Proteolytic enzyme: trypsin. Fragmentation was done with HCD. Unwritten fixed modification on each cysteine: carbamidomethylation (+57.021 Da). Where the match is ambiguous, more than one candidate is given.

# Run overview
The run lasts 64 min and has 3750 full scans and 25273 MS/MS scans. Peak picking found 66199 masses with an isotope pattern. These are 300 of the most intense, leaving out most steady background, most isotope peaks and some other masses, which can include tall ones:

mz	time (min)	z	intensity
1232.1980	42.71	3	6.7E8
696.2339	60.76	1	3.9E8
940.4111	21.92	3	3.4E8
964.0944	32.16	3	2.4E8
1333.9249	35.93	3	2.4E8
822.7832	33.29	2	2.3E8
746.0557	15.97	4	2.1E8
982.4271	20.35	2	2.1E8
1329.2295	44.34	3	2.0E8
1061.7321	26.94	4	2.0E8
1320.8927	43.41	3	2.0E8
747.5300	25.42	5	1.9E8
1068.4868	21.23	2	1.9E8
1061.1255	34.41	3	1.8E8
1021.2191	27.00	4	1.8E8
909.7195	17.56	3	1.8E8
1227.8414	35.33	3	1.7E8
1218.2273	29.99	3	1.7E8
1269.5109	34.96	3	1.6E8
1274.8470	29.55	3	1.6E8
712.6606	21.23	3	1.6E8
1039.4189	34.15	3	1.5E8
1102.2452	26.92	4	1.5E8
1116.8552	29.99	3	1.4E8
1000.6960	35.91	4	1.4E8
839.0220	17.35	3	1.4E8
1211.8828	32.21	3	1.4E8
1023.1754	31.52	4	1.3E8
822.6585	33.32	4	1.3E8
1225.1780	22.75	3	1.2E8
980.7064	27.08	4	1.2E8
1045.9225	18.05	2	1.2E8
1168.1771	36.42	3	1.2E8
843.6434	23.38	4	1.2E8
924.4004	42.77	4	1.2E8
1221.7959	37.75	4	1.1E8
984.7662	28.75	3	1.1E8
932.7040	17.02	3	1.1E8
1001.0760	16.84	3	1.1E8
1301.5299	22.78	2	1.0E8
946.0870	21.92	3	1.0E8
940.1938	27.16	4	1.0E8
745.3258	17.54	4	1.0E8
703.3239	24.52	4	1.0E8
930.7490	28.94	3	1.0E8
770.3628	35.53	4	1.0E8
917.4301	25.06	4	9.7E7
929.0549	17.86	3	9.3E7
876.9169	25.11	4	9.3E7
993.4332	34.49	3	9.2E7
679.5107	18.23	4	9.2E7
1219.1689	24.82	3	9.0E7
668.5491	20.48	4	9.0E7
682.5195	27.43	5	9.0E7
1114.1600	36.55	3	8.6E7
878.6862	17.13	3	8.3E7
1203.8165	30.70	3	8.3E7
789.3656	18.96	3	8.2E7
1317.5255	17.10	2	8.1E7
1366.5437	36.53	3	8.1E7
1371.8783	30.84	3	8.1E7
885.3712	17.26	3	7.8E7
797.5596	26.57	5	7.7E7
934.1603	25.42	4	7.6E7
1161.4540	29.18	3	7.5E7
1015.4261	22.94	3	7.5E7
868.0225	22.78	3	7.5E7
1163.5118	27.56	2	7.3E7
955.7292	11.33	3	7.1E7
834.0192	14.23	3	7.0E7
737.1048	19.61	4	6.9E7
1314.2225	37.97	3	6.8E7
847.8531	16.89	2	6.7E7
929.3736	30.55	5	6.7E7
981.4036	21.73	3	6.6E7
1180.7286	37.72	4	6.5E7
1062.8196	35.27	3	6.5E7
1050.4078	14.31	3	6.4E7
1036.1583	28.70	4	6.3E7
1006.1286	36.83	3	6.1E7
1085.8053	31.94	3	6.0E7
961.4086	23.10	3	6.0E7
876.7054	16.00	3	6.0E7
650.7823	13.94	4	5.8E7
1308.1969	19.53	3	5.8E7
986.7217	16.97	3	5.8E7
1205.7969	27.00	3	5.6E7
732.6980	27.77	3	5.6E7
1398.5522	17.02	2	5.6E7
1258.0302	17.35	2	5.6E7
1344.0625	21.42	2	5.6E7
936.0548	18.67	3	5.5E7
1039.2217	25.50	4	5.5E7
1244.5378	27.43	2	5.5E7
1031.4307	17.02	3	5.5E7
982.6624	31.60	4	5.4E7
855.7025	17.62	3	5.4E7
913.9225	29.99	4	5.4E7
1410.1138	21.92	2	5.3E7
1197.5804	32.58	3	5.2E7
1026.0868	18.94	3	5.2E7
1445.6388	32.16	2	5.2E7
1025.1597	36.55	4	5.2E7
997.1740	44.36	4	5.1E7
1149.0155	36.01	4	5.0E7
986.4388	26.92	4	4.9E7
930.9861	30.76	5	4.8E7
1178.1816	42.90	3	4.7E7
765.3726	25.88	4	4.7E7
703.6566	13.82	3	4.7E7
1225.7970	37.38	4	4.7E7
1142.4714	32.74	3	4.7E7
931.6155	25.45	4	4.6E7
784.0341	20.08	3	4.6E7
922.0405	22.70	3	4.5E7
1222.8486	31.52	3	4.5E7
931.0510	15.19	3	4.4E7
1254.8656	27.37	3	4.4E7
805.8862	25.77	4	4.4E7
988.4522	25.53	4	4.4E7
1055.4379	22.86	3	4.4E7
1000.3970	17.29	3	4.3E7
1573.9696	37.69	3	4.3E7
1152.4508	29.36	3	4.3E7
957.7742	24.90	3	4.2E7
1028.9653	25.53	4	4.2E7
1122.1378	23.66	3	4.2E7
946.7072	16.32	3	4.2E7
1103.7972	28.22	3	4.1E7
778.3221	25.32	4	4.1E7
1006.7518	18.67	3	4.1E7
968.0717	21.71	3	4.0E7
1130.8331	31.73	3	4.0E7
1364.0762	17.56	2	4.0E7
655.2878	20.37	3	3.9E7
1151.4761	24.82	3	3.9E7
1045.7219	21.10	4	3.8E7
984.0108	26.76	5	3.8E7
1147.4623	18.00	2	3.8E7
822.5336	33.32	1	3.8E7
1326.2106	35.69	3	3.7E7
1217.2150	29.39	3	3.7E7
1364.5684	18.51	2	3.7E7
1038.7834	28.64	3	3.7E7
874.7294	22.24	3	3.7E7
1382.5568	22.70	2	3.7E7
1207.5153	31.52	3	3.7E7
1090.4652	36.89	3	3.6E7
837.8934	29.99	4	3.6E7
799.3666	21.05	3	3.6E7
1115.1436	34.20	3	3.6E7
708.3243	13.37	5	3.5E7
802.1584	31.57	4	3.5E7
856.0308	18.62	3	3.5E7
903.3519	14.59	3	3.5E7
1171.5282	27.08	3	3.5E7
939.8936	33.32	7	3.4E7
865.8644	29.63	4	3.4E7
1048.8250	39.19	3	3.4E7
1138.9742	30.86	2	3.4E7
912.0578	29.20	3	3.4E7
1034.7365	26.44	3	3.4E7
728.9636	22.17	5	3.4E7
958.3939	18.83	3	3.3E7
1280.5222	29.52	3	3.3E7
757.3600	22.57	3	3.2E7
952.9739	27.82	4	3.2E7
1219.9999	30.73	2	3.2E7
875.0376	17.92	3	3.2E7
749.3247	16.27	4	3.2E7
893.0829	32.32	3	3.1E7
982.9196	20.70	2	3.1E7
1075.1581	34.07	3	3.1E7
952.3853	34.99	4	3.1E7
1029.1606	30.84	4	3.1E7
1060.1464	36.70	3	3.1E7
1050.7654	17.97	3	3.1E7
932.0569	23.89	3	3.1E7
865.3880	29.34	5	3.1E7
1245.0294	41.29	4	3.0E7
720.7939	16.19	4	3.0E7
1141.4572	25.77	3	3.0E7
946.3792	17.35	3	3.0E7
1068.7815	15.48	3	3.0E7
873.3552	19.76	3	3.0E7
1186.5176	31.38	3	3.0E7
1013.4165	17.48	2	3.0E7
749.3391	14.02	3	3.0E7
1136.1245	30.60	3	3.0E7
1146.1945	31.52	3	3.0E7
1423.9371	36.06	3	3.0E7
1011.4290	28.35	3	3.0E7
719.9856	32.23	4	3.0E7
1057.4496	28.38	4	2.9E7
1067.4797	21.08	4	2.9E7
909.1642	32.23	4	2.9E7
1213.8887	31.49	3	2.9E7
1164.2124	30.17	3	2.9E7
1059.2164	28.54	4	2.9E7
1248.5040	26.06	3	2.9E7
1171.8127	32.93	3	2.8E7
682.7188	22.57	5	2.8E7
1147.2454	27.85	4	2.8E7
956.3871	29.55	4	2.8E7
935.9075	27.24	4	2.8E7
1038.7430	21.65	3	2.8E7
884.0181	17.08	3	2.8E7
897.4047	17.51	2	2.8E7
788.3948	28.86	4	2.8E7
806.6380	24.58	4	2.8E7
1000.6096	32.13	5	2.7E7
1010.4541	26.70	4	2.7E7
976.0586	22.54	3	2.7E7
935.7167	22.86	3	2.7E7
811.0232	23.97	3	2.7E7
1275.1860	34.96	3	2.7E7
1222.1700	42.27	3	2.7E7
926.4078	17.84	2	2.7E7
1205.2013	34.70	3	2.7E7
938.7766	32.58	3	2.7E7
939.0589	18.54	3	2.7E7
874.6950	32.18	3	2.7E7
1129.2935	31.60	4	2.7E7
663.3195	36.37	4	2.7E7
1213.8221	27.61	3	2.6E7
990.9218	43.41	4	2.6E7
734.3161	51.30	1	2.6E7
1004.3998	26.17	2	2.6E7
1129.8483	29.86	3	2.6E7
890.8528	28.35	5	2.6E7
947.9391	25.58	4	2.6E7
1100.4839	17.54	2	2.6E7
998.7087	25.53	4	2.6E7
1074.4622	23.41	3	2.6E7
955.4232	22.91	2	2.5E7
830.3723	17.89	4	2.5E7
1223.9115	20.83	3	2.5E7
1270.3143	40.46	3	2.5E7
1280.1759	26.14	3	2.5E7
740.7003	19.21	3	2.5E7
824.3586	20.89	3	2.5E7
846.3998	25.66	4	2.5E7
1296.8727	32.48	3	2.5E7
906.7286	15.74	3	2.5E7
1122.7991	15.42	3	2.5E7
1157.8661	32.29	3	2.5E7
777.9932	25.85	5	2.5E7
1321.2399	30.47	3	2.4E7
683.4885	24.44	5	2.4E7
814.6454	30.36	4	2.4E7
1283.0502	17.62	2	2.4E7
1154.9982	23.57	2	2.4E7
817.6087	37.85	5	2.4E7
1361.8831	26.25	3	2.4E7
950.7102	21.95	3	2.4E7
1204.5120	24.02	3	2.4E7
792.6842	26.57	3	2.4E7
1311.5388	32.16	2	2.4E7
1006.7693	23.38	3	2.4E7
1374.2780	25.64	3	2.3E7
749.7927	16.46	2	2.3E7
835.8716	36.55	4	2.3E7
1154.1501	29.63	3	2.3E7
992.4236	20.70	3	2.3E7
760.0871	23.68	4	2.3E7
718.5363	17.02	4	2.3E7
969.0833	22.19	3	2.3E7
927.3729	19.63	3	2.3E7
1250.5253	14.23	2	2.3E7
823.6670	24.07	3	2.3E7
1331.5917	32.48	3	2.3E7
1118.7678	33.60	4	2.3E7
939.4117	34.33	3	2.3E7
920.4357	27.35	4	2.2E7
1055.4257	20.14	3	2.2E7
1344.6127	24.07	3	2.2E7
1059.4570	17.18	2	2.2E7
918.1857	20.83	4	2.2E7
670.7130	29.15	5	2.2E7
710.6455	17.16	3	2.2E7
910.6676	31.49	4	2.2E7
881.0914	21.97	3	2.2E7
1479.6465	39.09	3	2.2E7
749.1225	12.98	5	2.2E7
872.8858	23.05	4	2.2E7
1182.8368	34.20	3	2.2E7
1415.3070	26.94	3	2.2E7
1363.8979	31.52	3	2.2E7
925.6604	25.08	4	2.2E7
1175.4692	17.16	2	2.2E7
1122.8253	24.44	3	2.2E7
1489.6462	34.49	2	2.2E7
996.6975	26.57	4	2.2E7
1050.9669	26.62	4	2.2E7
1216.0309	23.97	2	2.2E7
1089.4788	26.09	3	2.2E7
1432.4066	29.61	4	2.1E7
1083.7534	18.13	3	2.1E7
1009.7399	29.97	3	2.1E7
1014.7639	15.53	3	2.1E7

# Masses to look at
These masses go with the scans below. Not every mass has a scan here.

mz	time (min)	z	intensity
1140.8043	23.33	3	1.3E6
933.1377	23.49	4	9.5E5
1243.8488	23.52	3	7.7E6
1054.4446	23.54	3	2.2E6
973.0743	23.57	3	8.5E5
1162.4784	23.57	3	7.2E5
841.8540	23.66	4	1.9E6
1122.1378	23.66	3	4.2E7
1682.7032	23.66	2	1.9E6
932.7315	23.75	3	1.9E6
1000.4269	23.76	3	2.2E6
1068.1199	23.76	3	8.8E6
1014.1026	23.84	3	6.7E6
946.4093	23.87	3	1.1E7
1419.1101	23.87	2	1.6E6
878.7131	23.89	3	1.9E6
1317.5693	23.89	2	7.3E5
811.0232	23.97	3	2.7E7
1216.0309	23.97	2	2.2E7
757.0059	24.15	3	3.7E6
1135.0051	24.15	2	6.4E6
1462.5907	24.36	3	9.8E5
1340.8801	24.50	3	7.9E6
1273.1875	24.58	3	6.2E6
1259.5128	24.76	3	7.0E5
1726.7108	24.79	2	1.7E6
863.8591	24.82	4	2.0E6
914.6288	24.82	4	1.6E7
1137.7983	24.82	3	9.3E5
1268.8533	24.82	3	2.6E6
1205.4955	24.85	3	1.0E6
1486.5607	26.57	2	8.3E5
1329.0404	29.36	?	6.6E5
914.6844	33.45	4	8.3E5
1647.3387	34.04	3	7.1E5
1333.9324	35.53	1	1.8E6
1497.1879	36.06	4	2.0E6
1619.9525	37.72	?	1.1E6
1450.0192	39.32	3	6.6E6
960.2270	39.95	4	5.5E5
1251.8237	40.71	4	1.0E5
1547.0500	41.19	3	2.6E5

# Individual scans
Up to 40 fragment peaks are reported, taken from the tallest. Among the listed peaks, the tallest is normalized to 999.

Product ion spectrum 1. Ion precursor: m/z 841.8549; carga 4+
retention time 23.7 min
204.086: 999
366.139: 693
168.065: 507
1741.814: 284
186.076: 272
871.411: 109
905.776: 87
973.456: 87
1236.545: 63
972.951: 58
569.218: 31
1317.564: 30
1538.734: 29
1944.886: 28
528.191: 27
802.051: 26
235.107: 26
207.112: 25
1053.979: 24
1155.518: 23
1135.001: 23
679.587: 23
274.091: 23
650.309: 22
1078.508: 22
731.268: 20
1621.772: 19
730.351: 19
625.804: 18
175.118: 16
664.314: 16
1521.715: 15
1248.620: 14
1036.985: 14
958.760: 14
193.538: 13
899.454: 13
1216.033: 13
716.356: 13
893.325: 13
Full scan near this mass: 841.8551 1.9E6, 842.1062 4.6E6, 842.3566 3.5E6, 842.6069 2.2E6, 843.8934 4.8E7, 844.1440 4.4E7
Ions assigned: 175.118 = y1; 235.107 = b2; 664.314 = b6; 730.351 = y7-NH3; 207.112 = a2; 168.065 = ox HexNAc-2H2O; 186.076 = ox HexNAc-H2O; 204.086 = ox HexNAc; 366.139 = ox HexHexNAc; 528.191 = ox Hex2HexNAc; 871.411 = Y1++; 972.951 = Y2++; 1053.979 = Y3++; 1135.001 = Y4++; 1216.033 = Y5++; 1538.734 = Y0; 1741.814 = Y1; 1944.886 = Y2; 973.456 = Y2++ 13C
Candidates: {"AYVCGIQNSVSANR with an N-glycan of about 1826 Da, composition not settled": "highly likely"}

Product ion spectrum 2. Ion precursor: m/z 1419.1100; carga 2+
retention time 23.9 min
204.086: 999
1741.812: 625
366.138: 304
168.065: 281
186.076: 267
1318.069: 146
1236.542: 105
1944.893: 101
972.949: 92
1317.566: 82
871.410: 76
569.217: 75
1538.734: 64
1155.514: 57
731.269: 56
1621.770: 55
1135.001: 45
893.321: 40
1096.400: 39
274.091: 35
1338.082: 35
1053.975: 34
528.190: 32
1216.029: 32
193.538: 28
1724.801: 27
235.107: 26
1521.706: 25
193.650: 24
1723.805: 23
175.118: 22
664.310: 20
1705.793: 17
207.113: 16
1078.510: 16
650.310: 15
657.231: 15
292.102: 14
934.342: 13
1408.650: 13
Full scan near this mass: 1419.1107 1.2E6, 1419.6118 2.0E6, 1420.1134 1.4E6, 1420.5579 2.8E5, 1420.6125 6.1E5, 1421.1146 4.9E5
Ions assigned: 175.118 = y1; 235.107 = b2; 664.310 = b6; 207.113 = a2; 168.065 = ox HexNAc-2H2O; 186.076 = ox HexNAc-H2O; 204.086 = ox HexNAc; 366.138 = ox HexHexNAc; 528.190 = ox Hex2HexNAc; 871.410 = Y1++; 972.949 = Y2++; 1053.975 = Y3++; 1135.001 = Y4++; 1216.029 = Y5++; 1538.734 = Y0; 1741.812 = Y1; 1944.893 = Y2
Candidates: {"AYVCGIQNSVSANR plus an N-glycan near 1298 Da; its composition is open": "highly likely"}

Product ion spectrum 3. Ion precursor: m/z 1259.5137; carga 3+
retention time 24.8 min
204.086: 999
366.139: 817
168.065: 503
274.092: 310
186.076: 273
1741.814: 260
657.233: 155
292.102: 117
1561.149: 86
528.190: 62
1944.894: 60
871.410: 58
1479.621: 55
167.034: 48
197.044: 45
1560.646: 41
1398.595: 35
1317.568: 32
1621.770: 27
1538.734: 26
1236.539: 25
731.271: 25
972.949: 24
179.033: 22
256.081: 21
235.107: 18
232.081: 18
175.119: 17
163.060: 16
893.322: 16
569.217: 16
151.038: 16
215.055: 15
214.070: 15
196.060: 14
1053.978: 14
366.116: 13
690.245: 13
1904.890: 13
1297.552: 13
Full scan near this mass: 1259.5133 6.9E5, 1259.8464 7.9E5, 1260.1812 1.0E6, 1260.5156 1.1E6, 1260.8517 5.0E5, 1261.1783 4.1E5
Ions assigned: no assignments
Candidates: none found

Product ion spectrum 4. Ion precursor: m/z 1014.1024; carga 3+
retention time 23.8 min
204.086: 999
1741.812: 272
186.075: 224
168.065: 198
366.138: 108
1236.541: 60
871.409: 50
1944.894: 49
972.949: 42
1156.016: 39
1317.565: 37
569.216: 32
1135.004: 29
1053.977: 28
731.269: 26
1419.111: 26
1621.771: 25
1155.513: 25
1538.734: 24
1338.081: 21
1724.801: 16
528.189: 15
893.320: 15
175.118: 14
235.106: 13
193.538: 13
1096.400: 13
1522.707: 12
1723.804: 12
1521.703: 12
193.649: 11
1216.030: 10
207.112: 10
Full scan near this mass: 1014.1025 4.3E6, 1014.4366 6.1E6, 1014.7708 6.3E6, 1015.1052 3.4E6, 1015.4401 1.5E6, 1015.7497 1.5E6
Ions assigned: no assignments
Candidates: unidentified

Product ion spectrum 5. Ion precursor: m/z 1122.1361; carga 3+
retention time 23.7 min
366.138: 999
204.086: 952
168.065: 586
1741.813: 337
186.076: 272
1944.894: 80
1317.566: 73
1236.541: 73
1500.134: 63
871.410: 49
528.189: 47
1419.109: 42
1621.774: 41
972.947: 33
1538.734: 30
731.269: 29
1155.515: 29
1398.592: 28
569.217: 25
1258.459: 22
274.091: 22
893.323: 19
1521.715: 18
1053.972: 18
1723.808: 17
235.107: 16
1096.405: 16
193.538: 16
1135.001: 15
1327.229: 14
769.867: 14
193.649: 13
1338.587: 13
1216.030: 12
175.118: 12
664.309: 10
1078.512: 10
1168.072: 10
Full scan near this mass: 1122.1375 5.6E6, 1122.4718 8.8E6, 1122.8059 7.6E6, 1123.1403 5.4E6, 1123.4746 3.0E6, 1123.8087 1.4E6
Ions assigned: 175.118 = y1; 235.107 = b2; 664.309 = b6; 168.065 = ox HexNAc-2H2O; 186.076 = ox HexNAc-H2O; 204.086 = ox HexNAc; 366.138 = ox HexHexNAc; 528.189 = ox Hex2HexNAc; 769.867 = Y0++; 871.410 = Y1++; 972.947 = Y2++; 1053.972 = Y3++; 1135.001 = Y4++; 1216.030 = Y5++; 1538.734 = Y0; 1741.813 = Y1; 1944.894 = Y2
Candidates: {"AYVCGIQNSVSAN(HexNAc5Hex5)R": "highly likely"}

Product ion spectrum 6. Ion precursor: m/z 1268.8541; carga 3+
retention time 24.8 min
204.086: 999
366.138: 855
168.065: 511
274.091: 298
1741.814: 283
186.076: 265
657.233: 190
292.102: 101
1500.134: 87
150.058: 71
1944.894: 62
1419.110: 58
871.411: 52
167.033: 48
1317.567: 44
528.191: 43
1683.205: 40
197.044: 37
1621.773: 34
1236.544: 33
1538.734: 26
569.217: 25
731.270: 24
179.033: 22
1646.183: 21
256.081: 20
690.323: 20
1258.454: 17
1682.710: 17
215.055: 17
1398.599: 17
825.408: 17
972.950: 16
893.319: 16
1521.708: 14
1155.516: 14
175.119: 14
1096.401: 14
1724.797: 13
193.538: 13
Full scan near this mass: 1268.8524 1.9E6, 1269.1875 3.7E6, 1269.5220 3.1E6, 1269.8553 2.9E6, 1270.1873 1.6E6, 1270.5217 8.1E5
Ions assigned: no assignments
Candidates: no peptide assigned

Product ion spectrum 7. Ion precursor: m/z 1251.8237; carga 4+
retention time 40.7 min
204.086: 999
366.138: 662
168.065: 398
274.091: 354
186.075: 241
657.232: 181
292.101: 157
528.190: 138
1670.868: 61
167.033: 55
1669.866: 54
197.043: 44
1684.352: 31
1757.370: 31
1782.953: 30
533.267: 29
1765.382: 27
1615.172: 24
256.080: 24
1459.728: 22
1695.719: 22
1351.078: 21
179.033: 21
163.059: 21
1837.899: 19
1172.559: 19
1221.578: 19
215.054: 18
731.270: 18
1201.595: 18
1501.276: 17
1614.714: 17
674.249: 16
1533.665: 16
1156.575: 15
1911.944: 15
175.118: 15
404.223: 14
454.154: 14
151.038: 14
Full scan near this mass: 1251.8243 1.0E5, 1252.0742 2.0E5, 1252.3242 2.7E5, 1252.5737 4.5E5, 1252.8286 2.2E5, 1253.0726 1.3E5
Ions assigned: no assignments
Candidates: unidentified

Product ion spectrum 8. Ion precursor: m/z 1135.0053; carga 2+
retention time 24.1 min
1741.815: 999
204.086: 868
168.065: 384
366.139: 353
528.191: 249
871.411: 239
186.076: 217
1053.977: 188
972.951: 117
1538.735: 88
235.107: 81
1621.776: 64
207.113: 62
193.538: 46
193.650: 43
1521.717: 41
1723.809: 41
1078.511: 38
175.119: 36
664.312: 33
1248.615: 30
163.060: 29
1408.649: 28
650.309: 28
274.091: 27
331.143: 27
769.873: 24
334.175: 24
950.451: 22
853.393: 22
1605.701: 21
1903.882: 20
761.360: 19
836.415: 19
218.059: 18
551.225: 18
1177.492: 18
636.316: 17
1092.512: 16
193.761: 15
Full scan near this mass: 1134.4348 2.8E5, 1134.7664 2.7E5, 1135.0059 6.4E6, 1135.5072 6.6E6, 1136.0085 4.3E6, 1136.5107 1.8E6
Ions assigned: 175.119 = y1; 235.107 = b2; 334.175 = b3; 551.225 = b5; 664.312 = b6; 1092.512 = b10; 207.113 = a2; 636.316 = a6; 168.065 = ox HexNAc-2H2O; 186.076 = ox HexNAc-H2O; 204.086 = ox HexNAc; 366.139 = ox HexHexNAc; 528.191 = ox Hex2HexNAc; 769.873 = Y0++; 871.411 = Y1++; 972.951 = Y2++; 1053.977 = Y3++; 1538.735 = Y0; 1741.815 = Y1; 218.059 = int. CG; 331.143 = int. CGI
Candidates: {"AYVCGIQNSVSANR with an N-glycan of about 730 Da, composition not settled": "highly likely"}

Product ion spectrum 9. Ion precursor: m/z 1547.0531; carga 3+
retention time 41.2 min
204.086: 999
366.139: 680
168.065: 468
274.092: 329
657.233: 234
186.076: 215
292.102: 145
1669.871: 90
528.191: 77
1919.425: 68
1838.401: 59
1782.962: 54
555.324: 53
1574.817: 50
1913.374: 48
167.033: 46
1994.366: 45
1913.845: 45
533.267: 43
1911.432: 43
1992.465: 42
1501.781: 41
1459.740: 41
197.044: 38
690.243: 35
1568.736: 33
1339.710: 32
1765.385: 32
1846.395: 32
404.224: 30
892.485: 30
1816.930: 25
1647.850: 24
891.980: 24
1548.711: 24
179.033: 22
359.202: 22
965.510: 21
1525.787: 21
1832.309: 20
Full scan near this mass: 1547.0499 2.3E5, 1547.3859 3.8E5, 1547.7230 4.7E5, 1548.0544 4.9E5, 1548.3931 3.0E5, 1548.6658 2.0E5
Ions assigned: no assignments
Candidates: none found

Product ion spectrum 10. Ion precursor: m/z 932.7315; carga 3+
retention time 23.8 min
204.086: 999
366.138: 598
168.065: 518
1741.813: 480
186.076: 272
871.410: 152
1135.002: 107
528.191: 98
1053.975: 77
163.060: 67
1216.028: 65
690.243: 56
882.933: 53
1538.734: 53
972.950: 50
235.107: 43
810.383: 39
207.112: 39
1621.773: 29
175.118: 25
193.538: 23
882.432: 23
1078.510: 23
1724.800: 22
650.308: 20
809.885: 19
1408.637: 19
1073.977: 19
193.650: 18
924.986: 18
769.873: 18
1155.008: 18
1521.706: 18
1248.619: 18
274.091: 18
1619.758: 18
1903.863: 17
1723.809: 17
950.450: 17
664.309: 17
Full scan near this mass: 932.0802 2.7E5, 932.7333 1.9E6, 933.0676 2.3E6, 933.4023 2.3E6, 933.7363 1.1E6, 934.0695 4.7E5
Ions assigned: 175.118 = y1; 235.107 = b2; 664.309 = b6; 207.112 = a2; 168.065 = ox HexNAc-2H2O; 186.076 = ox HexNAc-H2O; 204.086 = ox HexNAc; 366.138 = ox HexHexNAc; 528.191 = ox Hex2HexNAc; 769.873 = Y0++; 871.410 = Y1++; 972.950 = Y2++; 1053.975 = Y3++; 1135.002 = Y4++; 1216.028 = Y5++; 1538.734 = Y0; 1741.813 = Y1
Candidates: {"AYVCGIQNSVSAN(HexNAc3Hex4)R": "highly likely"}

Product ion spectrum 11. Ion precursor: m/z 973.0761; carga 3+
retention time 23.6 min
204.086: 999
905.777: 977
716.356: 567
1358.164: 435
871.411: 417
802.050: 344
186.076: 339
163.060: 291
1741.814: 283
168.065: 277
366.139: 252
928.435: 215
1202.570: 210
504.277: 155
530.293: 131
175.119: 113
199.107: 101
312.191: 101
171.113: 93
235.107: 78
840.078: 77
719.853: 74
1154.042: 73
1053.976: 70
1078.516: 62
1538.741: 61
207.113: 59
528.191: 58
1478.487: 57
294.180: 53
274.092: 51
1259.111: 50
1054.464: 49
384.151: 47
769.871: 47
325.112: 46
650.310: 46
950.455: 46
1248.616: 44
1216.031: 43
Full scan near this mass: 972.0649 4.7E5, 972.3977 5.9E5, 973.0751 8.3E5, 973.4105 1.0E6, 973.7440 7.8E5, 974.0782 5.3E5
Ions assigned: no assignments
Candidates: no confident match

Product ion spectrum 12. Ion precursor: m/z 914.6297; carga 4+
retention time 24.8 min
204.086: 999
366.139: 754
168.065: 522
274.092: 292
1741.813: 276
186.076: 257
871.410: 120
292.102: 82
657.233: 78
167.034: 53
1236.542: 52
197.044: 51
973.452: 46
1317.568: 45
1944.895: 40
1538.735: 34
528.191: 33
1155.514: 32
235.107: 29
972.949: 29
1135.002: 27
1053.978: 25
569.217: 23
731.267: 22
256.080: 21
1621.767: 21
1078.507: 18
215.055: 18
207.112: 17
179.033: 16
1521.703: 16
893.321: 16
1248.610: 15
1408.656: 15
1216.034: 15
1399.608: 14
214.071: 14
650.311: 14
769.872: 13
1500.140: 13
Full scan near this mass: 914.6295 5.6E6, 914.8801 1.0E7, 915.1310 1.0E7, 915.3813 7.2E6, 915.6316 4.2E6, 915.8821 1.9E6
Ions assigned: no assignments
Candidates: unidentified

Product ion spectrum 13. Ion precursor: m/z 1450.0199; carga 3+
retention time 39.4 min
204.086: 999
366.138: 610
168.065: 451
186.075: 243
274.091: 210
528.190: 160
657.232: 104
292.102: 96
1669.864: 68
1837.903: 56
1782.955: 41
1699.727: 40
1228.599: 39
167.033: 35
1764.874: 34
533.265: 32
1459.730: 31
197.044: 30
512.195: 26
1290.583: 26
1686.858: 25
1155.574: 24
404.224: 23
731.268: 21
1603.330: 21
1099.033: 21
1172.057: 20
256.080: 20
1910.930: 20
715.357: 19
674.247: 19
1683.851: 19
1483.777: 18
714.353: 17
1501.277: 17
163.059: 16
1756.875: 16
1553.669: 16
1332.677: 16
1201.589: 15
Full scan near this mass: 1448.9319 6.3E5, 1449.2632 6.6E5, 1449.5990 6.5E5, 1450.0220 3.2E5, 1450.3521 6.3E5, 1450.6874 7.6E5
Ions assigned: no assignments
Candidates: not identified

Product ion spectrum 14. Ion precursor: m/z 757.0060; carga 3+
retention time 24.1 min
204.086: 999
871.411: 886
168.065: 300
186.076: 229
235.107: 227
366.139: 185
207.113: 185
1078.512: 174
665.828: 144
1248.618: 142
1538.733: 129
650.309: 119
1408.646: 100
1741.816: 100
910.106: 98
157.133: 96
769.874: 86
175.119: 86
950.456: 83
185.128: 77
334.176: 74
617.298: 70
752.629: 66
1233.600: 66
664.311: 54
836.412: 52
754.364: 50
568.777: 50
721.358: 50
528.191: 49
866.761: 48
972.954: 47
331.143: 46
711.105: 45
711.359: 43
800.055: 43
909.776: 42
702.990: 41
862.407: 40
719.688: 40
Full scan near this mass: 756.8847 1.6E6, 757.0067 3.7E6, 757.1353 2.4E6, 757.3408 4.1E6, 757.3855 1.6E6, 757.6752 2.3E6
Ions assigned: 175.119 = y1; 235.107 = b2; 334.176 = b3; 664.311 = b6; 207.113 = a2; 168.065 = ox HexNAc-2H2O; 186.076 = ox HexNAc-H2O; 204.086 = ox HexNAc; 366.139 = ox HexHexNAc; 528.191 = ox Hex2HexNAc; 702.990 = Y3+++; 769.874 = Y0++; 871.411 = Y1++; 972.954 = Y2++; 1538.733 = Y0; 1741.816 = Y1; 331.143 = int. CGI
Candidates: {"AYVCGIQNSVSAN(HexNAc2Hex2)R": "highly likely"}

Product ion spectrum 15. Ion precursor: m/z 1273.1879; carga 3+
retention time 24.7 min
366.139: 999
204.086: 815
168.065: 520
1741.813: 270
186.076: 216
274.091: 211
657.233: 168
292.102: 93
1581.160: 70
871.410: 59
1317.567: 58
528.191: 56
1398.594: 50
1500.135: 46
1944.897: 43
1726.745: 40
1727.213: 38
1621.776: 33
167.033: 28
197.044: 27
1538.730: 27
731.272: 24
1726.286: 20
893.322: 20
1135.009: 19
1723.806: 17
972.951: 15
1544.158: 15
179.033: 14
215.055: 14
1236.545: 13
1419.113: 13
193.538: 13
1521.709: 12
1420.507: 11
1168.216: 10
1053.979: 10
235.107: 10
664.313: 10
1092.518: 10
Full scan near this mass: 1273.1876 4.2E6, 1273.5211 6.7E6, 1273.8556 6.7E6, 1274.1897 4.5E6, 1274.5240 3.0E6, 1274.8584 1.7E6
Ions assigned: 235.107 = b2; 664.313 = b6; 1092.518 = b10; 168.065 = ox HexNAc-2H2O; 186.076 = ox HexNAc-H2O; 204.086 = ox HexNAc; 274.091 = ox NeuAc-H2O; 292.102 = ox NeuAc; 366.139 = ox HexHexNAc; 528.191 = ox Hex2HexNAc; 657.233 = ox HexHexNAcNeuAc; 871.410 = Y1++; 972.951 = Y2++; 1053.979 = Y3++; 1135.009 = Y4++; 1538.730 = Y0; 1741.813 = Y1; 1944.897 = Y2
Candidates: {"AYVCGIQNSVSAN(HexNAc5Hex6NeuAc1)R": "highly likely"}

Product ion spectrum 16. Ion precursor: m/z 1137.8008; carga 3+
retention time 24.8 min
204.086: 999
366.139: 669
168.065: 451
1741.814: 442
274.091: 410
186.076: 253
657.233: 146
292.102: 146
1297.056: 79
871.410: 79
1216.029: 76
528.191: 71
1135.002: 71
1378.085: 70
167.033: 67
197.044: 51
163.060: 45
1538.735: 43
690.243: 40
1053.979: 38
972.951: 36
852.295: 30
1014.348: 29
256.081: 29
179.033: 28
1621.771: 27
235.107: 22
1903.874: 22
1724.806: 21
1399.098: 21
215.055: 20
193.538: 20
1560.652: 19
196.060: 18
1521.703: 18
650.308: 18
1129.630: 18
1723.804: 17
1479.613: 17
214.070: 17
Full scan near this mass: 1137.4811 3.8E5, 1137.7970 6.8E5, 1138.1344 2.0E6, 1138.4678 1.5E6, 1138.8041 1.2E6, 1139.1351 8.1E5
Ions assigned: no assignments
Candidates: no reliable match

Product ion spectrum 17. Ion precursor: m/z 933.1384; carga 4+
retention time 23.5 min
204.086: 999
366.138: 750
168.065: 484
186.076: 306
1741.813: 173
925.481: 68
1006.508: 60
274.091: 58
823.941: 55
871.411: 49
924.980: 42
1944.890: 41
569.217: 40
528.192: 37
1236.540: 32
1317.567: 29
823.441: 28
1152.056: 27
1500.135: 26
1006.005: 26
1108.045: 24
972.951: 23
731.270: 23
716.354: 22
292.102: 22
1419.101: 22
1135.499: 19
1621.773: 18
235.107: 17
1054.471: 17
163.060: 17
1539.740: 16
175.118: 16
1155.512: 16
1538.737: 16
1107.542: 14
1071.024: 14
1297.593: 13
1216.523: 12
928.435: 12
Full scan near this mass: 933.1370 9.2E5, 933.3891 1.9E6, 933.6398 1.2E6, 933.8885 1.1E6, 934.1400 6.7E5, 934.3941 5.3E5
Ions assigned: no assignments
Candidates: no reliable match

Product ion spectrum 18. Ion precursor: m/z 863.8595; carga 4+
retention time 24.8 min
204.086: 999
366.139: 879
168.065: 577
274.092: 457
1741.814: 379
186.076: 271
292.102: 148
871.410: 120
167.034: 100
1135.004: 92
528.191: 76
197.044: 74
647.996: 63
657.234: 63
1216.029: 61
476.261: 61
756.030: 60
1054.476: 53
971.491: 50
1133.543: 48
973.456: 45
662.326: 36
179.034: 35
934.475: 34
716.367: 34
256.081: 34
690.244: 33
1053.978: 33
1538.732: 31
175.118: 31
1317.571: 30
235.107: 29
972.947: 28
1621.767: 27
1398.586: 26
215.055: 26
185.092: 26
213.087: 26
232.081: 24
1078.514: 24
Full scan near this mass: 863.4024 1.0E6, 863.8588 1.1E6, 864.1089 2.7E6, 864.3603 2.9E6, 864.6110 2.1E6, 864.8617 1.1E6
Ions assigned: no assignments
Candidates: unidentified

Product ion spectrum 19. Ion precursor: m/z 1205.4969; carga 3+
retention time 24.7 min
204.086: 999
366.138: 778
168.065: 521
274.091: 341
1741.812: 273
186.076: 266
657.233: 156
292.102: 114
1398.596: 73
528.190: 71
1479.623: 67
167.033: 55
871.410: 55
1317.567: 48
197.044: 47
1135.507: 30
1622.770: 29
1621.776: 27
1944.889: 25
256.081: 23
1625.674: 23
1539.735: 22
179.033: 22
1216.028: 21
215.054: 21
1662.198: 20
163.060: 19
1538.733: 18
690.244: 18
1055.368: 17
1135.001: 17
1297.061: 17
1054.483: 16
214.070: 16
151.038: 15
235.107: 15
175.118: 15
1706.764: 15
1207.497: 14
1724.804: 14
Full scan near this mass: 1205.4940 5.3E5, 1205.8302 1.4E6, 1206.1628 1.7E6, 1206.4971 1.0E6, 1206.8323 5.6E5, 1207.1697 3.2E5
Ions assigned: no assignments
Candidates: no reliable match

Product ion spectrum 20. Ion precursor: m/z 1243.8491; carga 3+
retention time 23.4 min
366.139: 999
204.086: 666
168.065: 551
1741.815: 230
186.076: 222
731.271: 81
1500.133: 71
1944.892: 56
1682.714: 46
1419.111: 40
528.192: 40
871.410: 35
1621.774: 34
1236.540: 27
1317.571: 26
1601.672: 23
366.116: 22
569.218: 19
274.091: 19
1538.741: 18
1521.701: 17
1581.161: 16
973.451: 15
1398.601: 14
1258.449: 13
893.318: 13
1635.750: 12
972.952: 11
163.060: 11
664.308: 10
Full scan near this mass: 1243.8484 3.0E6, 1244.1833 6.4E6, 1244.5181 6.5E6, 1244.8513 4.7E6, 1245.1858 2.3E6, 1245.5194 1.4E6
Ions assigned: no assignments
Candidates: none found

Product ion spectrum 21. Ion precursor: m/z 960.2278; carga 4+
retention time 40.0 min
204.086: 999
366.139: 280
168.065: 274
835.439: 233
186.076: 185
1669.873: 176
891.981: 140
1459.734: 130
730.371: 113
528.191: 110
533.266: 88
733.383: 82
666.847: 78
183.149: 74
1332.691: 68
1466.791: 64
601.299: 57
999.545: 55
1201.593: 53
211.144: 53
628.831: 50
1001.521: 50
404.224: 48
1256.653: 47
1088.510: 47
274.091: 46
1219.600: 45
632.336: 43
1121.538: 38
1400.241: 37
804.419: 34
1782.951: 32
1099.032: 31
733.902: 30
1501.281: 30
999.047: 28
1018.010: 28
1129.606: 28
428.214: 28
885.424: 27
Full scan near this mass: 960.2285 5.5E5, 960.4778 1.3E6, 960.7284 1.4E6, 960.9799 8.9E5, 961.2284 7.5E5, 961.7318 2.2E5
Ions assigned: no assignments
Candidates: none found

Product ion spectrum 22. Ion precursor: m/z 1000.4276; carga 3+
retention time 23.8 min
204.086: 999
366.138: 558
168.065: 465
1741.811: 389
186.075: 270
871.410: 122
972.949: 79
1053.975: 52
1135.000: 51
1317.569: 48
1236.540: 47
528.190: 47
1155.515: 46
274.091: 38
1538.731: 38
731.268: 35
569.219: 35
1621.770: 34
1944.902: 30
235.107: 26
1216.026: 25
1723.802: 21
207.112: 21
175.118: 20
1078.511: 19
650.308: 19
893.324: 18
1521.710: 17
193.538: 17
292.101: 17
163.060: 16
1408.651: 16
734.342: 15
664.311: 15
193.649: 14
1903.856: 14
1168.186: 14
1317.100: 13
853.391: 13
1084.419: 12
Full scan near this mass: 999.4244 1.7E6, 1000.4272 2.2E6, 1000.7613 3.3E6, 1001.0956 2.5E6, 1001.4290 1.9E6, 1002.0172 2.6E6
Ions assigned: 175.118 = y1; 734.342 = y13++; 235.107 = b2; 664.311 = b6; 207.112 = a2; 168.065 = ox HexNAc-2H2O; 186.075 = ox HexNAc-H2O; 204.086 = ox HexNAc; 366.138 = ox HexHexNAc; 528.190 = ox Hex2HexNAc; 871.410 = Y1++; 972.949 = Y2++; 1053.975 = Y3++; 1135.000 = Y4++; 1216.026 = Y5++; 1538.731 = Y0; 1741.811 = Y1; 1944.902 = Y2
Candidates: {"AYVCGIQNSVSANR plus an N-glycan near 1461 Da; its composition is open": "highly likely"}

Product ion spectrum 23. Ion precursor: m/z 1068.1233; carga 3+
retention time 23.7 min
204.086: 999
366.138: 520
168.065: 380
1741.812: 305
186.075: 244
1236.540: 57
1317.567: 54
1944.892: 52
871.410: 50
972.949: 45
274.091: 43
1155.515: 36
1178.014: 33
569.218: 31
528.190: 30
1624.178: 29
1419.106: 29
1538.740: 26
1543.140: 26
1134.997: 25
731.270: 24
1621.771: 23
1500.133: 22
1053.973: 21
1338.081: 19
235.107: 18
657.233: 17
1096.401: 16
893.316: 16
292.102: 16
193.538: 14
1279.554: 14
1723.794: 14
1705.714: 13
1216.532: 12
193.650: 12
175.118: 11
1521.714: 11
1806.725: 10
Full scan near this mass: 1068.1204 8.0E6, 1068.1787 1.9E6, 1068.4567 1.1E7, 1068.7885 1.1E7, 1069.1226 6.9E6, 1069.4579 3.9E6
Ions assigned: no assignments
Candidates: no peptide assigned

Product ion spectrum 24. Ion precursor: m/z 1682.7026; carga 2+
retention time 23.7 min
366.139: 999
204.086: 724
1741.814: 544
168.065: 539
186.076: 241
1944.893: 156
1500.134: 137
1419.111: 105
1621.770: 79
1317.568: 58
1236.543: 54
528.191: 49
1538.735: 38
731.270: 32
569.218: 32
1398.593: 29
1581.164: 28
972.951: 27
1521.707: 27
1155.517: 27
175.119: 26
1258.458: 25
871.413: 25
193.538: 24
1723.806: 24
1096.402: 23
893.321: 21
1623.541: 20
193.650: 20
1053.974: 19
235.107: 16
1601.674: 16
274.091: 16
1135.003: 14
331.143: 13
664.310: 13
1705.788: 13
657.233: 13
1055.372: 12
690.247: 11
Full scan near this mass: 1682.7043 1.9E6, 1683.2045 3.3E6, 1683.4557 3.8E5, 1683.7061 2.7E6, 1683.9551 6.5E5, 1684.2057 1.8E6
Ions assigned: 175.119 = y1; 235.107 = b2; 664.310 = b6; 168.065 = ox HexNAc-2H2O; 186.076 = ox HexNAc-H2O; 204.086 = ox HexNAc; 366.139 = ox HexHexNAc; 528.191 = ox Hex2HexNAc; 871.413 = Y1++; 972.951 = Y2++; 1053.974 = Y3++; 1135.003 = Y4++; 1538.735 = Y0; 1741.814 = Y1; 1944.893 = Y2; 331.143 = int. CGI
Candidates: {"AYVCGIQNSVSAN(HexNAc5Hex5)R": "highly likely"}

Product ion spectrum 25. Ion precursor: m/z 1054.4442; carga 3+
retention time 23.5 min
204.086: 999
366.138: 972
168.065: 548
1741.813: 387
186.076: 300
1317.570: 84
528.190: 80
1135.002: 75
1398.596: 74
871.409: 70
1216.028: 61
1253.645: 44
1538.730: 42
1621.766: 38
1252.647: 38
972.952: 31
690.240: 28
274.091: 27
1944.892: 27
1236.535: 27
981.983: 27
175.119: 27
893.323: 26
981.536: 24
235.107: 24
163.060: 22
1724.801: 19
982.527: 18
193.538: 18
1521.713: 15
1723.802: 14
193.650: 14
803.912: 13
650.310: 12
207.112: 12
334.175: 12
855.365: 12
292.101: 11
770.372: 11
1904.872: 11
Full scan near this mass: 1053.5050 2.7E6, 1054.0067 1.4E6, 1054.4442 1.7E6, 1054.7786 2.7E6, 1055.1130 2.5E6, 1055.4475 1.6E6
Ions assigned: 175.119 = y1; 235.107 = b2; 334.175 = b3; 207.112 = a2; 168.065 = ox HexNAc-2H2O; 186.076 = ox HexNAc-H2O; 204.086 = ox HexNAc; 366.138 = ox HexHexNAc; 528.190 = ox Hex2HexNAc; 871.409 = Y1++; 972.952 = Y2++; 1135.002 = Y4++; 1216.028 = Y5++; 1538.730 = Y0; 1741.813 = Y1; 1944.892 = Y2
Candidates: {"AYVCGIQNSVSANR plus an N-glycan near 1623 Da; its composition is open": "highly likely"}

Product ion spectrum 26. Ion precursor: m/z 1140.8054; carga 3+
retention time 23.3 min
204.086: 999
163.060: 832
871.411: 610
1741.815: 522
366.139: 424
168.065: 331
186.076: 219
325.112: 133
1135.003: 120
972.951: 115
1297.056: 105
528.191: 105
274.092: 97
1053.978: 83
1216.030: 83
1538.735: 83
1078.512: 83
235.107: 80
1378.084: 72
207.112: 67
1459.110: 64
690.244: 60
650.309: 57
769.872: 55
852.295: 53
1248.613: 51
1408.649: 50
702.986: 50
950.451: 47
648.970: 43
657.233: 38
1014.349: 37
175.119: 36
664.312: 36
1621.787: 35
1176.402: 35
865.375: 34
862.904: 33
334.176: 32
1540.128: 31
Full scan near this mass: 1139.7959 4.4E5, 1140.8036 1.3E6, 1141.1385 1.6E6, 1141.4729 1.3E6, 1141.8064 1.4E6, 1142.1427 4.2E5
Ions assigned: 175.119 = y1; 235.107 = b2; 334.176 = b3; 664.312 = b6; 207.112 = a2; 168.065 = ox HexNAc-2H2O; 186.076 = ox HexNAc-H2O; 204.086 = ox HexNAc; 274.092 = ox NeuAc-H2O; 366.139 = ox HexHexNAc; 528.191 = ox Hex2HexNAc; 648.970 = Y2+++; 657.233 = ox HexHexNAcNeuAc; 702.986 = Y3+++; 769.872 = Y0++; 871.411 = Y1++; 972.951 = Y2++; 1053.978 = Y3++; 1135.003 = Y4++; 1216.030 = Y5++; 1538.735 = Y0; 1741.815 = Y1
Candidates: {"AYVCGIQNSVSANR carrying about 1882 Da of N-glycan of unsettled composition": "highly likely"}

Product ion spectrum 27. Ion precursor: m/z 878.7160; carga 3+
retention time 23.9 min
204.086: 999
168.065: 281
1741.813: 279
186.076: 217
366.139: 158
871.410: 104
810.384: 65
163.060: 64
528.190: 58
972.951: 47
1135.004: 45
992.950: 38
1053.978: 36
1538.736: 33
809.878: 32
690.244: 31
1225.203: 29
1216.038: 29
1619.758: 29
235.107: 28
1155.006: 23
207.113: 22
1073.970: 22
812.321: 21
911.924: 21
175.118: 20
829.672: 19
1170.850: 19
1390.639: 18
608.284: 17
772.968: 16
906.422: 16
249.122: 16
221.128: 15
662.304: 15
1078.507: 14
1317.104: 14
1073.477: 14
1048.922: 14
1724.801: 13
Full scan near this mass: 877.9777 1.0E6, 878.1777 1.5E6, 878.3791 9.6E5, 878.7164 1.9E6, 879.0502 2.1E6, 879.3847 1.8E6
Ions assigned: 175.118 = y1; 235.107 = b2; 906.422 = b8; 207.113 = a2; 168.065 = ox HexNAc-2H2O; 186.076 = ox HexNAc-H2O; 204.086 = ox HexNAc; 366.139 = ox HexHexNAc; 528.190 = ox Hex2HexNAc; 871.410 = Y1++; 972.951 = Y2++; 1053.978 = Y3++; 1135.004 = Y4++; 1216.038 = Y5++; 1538.736 = Y0; 1741.813 = Y1
Candidates: {"AYVCGIQNSVSAN(HexNAc3Hex3)R": "highly likely"}

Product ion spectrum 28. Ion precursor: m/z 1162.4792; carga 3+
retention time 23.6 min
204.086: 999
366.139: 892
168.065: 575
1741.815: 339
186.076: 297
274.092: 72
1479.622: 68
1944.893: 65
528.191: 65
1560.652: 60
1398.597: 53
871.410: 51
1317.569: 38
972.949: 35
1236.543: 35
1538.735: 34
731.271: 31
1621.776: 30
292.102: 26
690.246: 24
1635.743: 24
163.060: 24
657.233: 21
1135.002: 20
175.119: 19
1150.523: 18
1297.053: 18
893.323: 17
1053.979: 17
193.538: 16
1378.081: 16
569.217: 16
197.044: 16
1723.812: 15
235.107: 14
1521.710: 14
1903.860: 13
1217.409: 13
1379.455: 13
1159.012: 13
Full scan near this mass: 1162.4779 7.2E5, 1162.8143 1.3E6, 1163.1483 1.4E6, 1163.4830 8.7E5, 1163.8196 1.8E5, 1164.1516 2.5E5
Ions assigned: no assignments
Candidates: not identified

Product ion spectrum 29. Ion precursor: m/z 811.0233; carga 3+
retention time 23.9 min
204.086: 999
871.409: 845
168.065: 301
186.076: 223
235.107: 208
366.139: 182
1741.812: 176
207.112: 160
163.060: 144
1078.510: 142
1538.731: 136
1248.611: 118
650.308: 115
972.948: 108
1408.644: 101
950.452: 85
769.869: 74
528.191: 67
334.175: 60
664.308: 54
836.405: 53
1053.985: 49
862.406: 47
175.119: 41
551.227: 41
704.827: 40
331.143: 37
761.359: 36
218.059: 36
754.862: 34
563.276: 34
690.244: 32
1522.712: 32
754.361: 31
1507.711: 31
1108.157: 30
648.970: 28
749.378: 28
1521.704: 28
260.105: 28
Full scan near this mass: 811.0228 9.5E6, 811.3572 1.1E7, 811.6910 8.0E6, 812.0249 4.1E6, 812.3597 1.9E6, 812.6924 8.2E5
Ions assigned: 175.119 = y1; 235.107 = b2; 334.175 = b3; 551.227 = b5; 664.308 = b6; 207.112 = a2; 168.065 = ox HexNAc-2H2O; 186.076 = ox HexNAc-H2O; 204.086 = ox HexNAc; 366.139 = ox HexHexNAc; 528.191 = ox Hex2HexNAc; 648.970 = Y2+++; 769.869 = Y0++; 871.409 = Y1++; 972.948 = Y2++; 1053.985 = Y3++; 1538.731 = Y0; 1741.812 = Y1; 218.059 = int. CG; 260.105 = int. VC; 331.143 = int. CGI
Candidates: {"AYVCGIQNSVSAN(HexNAc2Hex3)R": "highly likely"}

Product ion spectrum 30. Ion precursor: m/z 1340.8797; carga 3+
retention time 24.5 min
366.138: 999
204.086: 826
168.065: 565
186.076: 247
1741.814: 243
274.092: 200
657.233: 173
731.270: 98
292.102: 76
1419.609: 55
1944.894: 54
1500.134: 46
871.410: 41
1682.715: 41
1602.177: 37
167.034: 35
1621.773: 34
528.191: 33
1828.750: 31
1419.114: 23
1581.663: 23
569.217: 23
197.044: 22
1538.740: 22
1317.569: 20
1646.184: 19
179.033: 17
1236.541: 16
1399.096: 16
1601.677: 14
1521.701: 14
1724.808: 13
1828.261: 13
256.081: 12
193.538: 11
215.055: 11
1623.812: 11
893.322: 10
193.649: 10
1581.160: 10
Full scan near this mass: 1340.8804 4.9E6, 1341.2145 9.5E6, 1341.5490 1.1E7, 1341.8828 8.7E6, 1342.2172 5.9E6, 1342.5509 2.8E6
Ions assigned: no assignments
Candidates: unidentified

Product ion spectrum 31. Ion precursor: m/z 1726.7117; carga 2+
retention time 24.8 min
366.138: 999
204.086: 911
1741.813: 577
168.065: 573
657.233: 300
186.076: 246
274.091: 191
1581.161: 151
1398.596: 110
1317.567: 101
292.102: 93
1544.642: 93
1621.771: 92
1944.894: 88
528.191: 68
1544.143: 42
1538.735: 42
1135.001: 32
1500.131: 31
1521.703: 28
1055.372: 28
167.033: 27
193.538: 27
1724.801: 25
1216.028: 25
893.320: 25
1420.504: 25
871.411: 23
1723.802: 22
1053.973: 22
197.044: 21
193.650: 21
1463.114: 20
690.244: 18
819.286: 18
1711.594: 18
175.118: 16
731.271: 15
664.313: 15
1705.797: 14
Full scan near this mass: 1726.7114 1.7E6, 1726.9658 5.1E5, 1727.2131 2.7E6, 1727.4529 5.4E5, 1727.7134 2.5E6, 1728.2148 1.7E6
Ions assigned: no assignments
Candidates: no reliable match

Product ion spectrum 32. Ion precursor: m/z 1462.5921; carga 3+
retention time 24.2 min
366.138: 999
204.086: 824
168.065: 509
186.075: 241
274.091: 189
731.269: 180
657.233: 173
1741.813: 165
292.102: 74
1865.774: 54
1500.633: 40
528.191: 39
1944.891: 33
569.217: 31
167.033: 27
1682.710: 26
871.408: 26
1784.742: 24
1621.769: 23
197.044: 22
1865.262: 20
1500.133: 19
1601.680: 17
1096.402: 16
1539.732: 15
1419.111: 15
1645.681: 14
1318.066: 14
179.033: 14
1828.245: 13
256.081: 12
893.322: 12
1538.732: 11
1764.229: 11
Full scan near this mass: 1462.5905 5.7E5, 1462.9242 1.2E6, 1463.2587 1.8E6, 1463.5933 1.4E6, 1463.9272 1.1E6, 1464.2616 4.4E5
Ions assigned: no assignments
Candidates: unknown

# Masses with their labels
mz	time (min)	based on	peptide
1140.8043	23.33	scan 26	AYVCGIQNSVSANR with an N-glycan of about 1882 Da, composition not settled
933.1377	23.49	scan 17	unassigned
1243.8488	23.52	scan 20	unassigned
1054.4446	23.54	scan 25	AYVCGIQNSVSANR with an N-glycan of about 1623 Da, composition not settled
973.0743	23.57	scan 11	unassigned
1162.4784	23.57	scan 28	unassigned
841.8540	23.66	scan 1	AYVCGIQNSVSANR plus an N-glycan near 1826 Da; its composition is open
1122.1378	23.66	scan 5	AYVCGIQNSVSAN(HexNAc5Hex5)R
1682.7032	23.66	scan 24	AYVCGIQNSVSAN(HexNAc5Hex5)R
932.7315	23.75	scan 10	AYVCGIQNSVSAN(HexNAc3Hex4)R
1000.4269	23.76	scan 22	AYVCGIQNSVSANR, glycosylated (about 1461 Da of glycan, composition uncertain)
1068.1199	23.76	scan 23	unassigned
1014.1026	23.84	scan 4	unassigned
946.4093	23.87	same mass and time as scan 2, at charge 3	AYVCGIQNSVSANR carrying about 1298 Da of N-glycan of unsettled composition
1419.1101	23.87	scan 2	AYVCGIQNSVSANR with an N-glycan of about 1298 Da, composition not settled
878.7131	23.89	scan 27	AYVCGIQNSVSAN(HexNAc3Hex3)R
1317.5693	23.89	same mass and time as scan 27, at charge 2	AYVCGIQNSVSAN(HexNAc3Hex3)R
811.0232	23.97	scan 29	AYVCGIQNSVSAN(HexNAc2Hex3)R
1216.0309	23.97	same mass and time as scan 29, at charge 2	AYVCGIQNSVSAN(HexNAc2Hex3)R
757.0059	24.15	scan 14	AYVCGIQNSVSAN(HexNAc2Hex2)R
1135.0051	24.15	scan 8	AYVCGIQNSVSANR carrying about 730 Da of N-glycan of unsettled composition
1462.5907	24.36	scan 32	unassigned
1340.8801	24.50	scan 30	unassigned
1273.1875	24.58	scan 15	AYVCGIQNSVSAN(HexNAc5Hex6NeuAc1)R
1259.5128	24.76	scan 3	unassigned
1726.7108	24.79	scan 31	unassigned
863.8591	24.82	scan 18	unassigned
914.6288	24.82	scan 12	unassigned
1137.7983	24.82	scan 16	unassigned
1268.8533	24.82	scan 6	unassigned
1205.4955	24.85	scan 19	unassigned
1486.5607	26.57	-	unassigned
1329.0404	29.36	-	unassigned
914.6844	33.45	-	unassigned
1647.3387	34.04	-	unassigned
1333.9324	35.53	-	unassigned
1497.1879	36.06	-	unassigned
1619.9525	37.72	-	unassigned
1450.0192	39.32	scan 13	unassigned
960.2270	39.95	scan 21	unassigned
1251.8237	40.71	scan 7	unassigned
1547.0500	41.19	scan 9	unassigned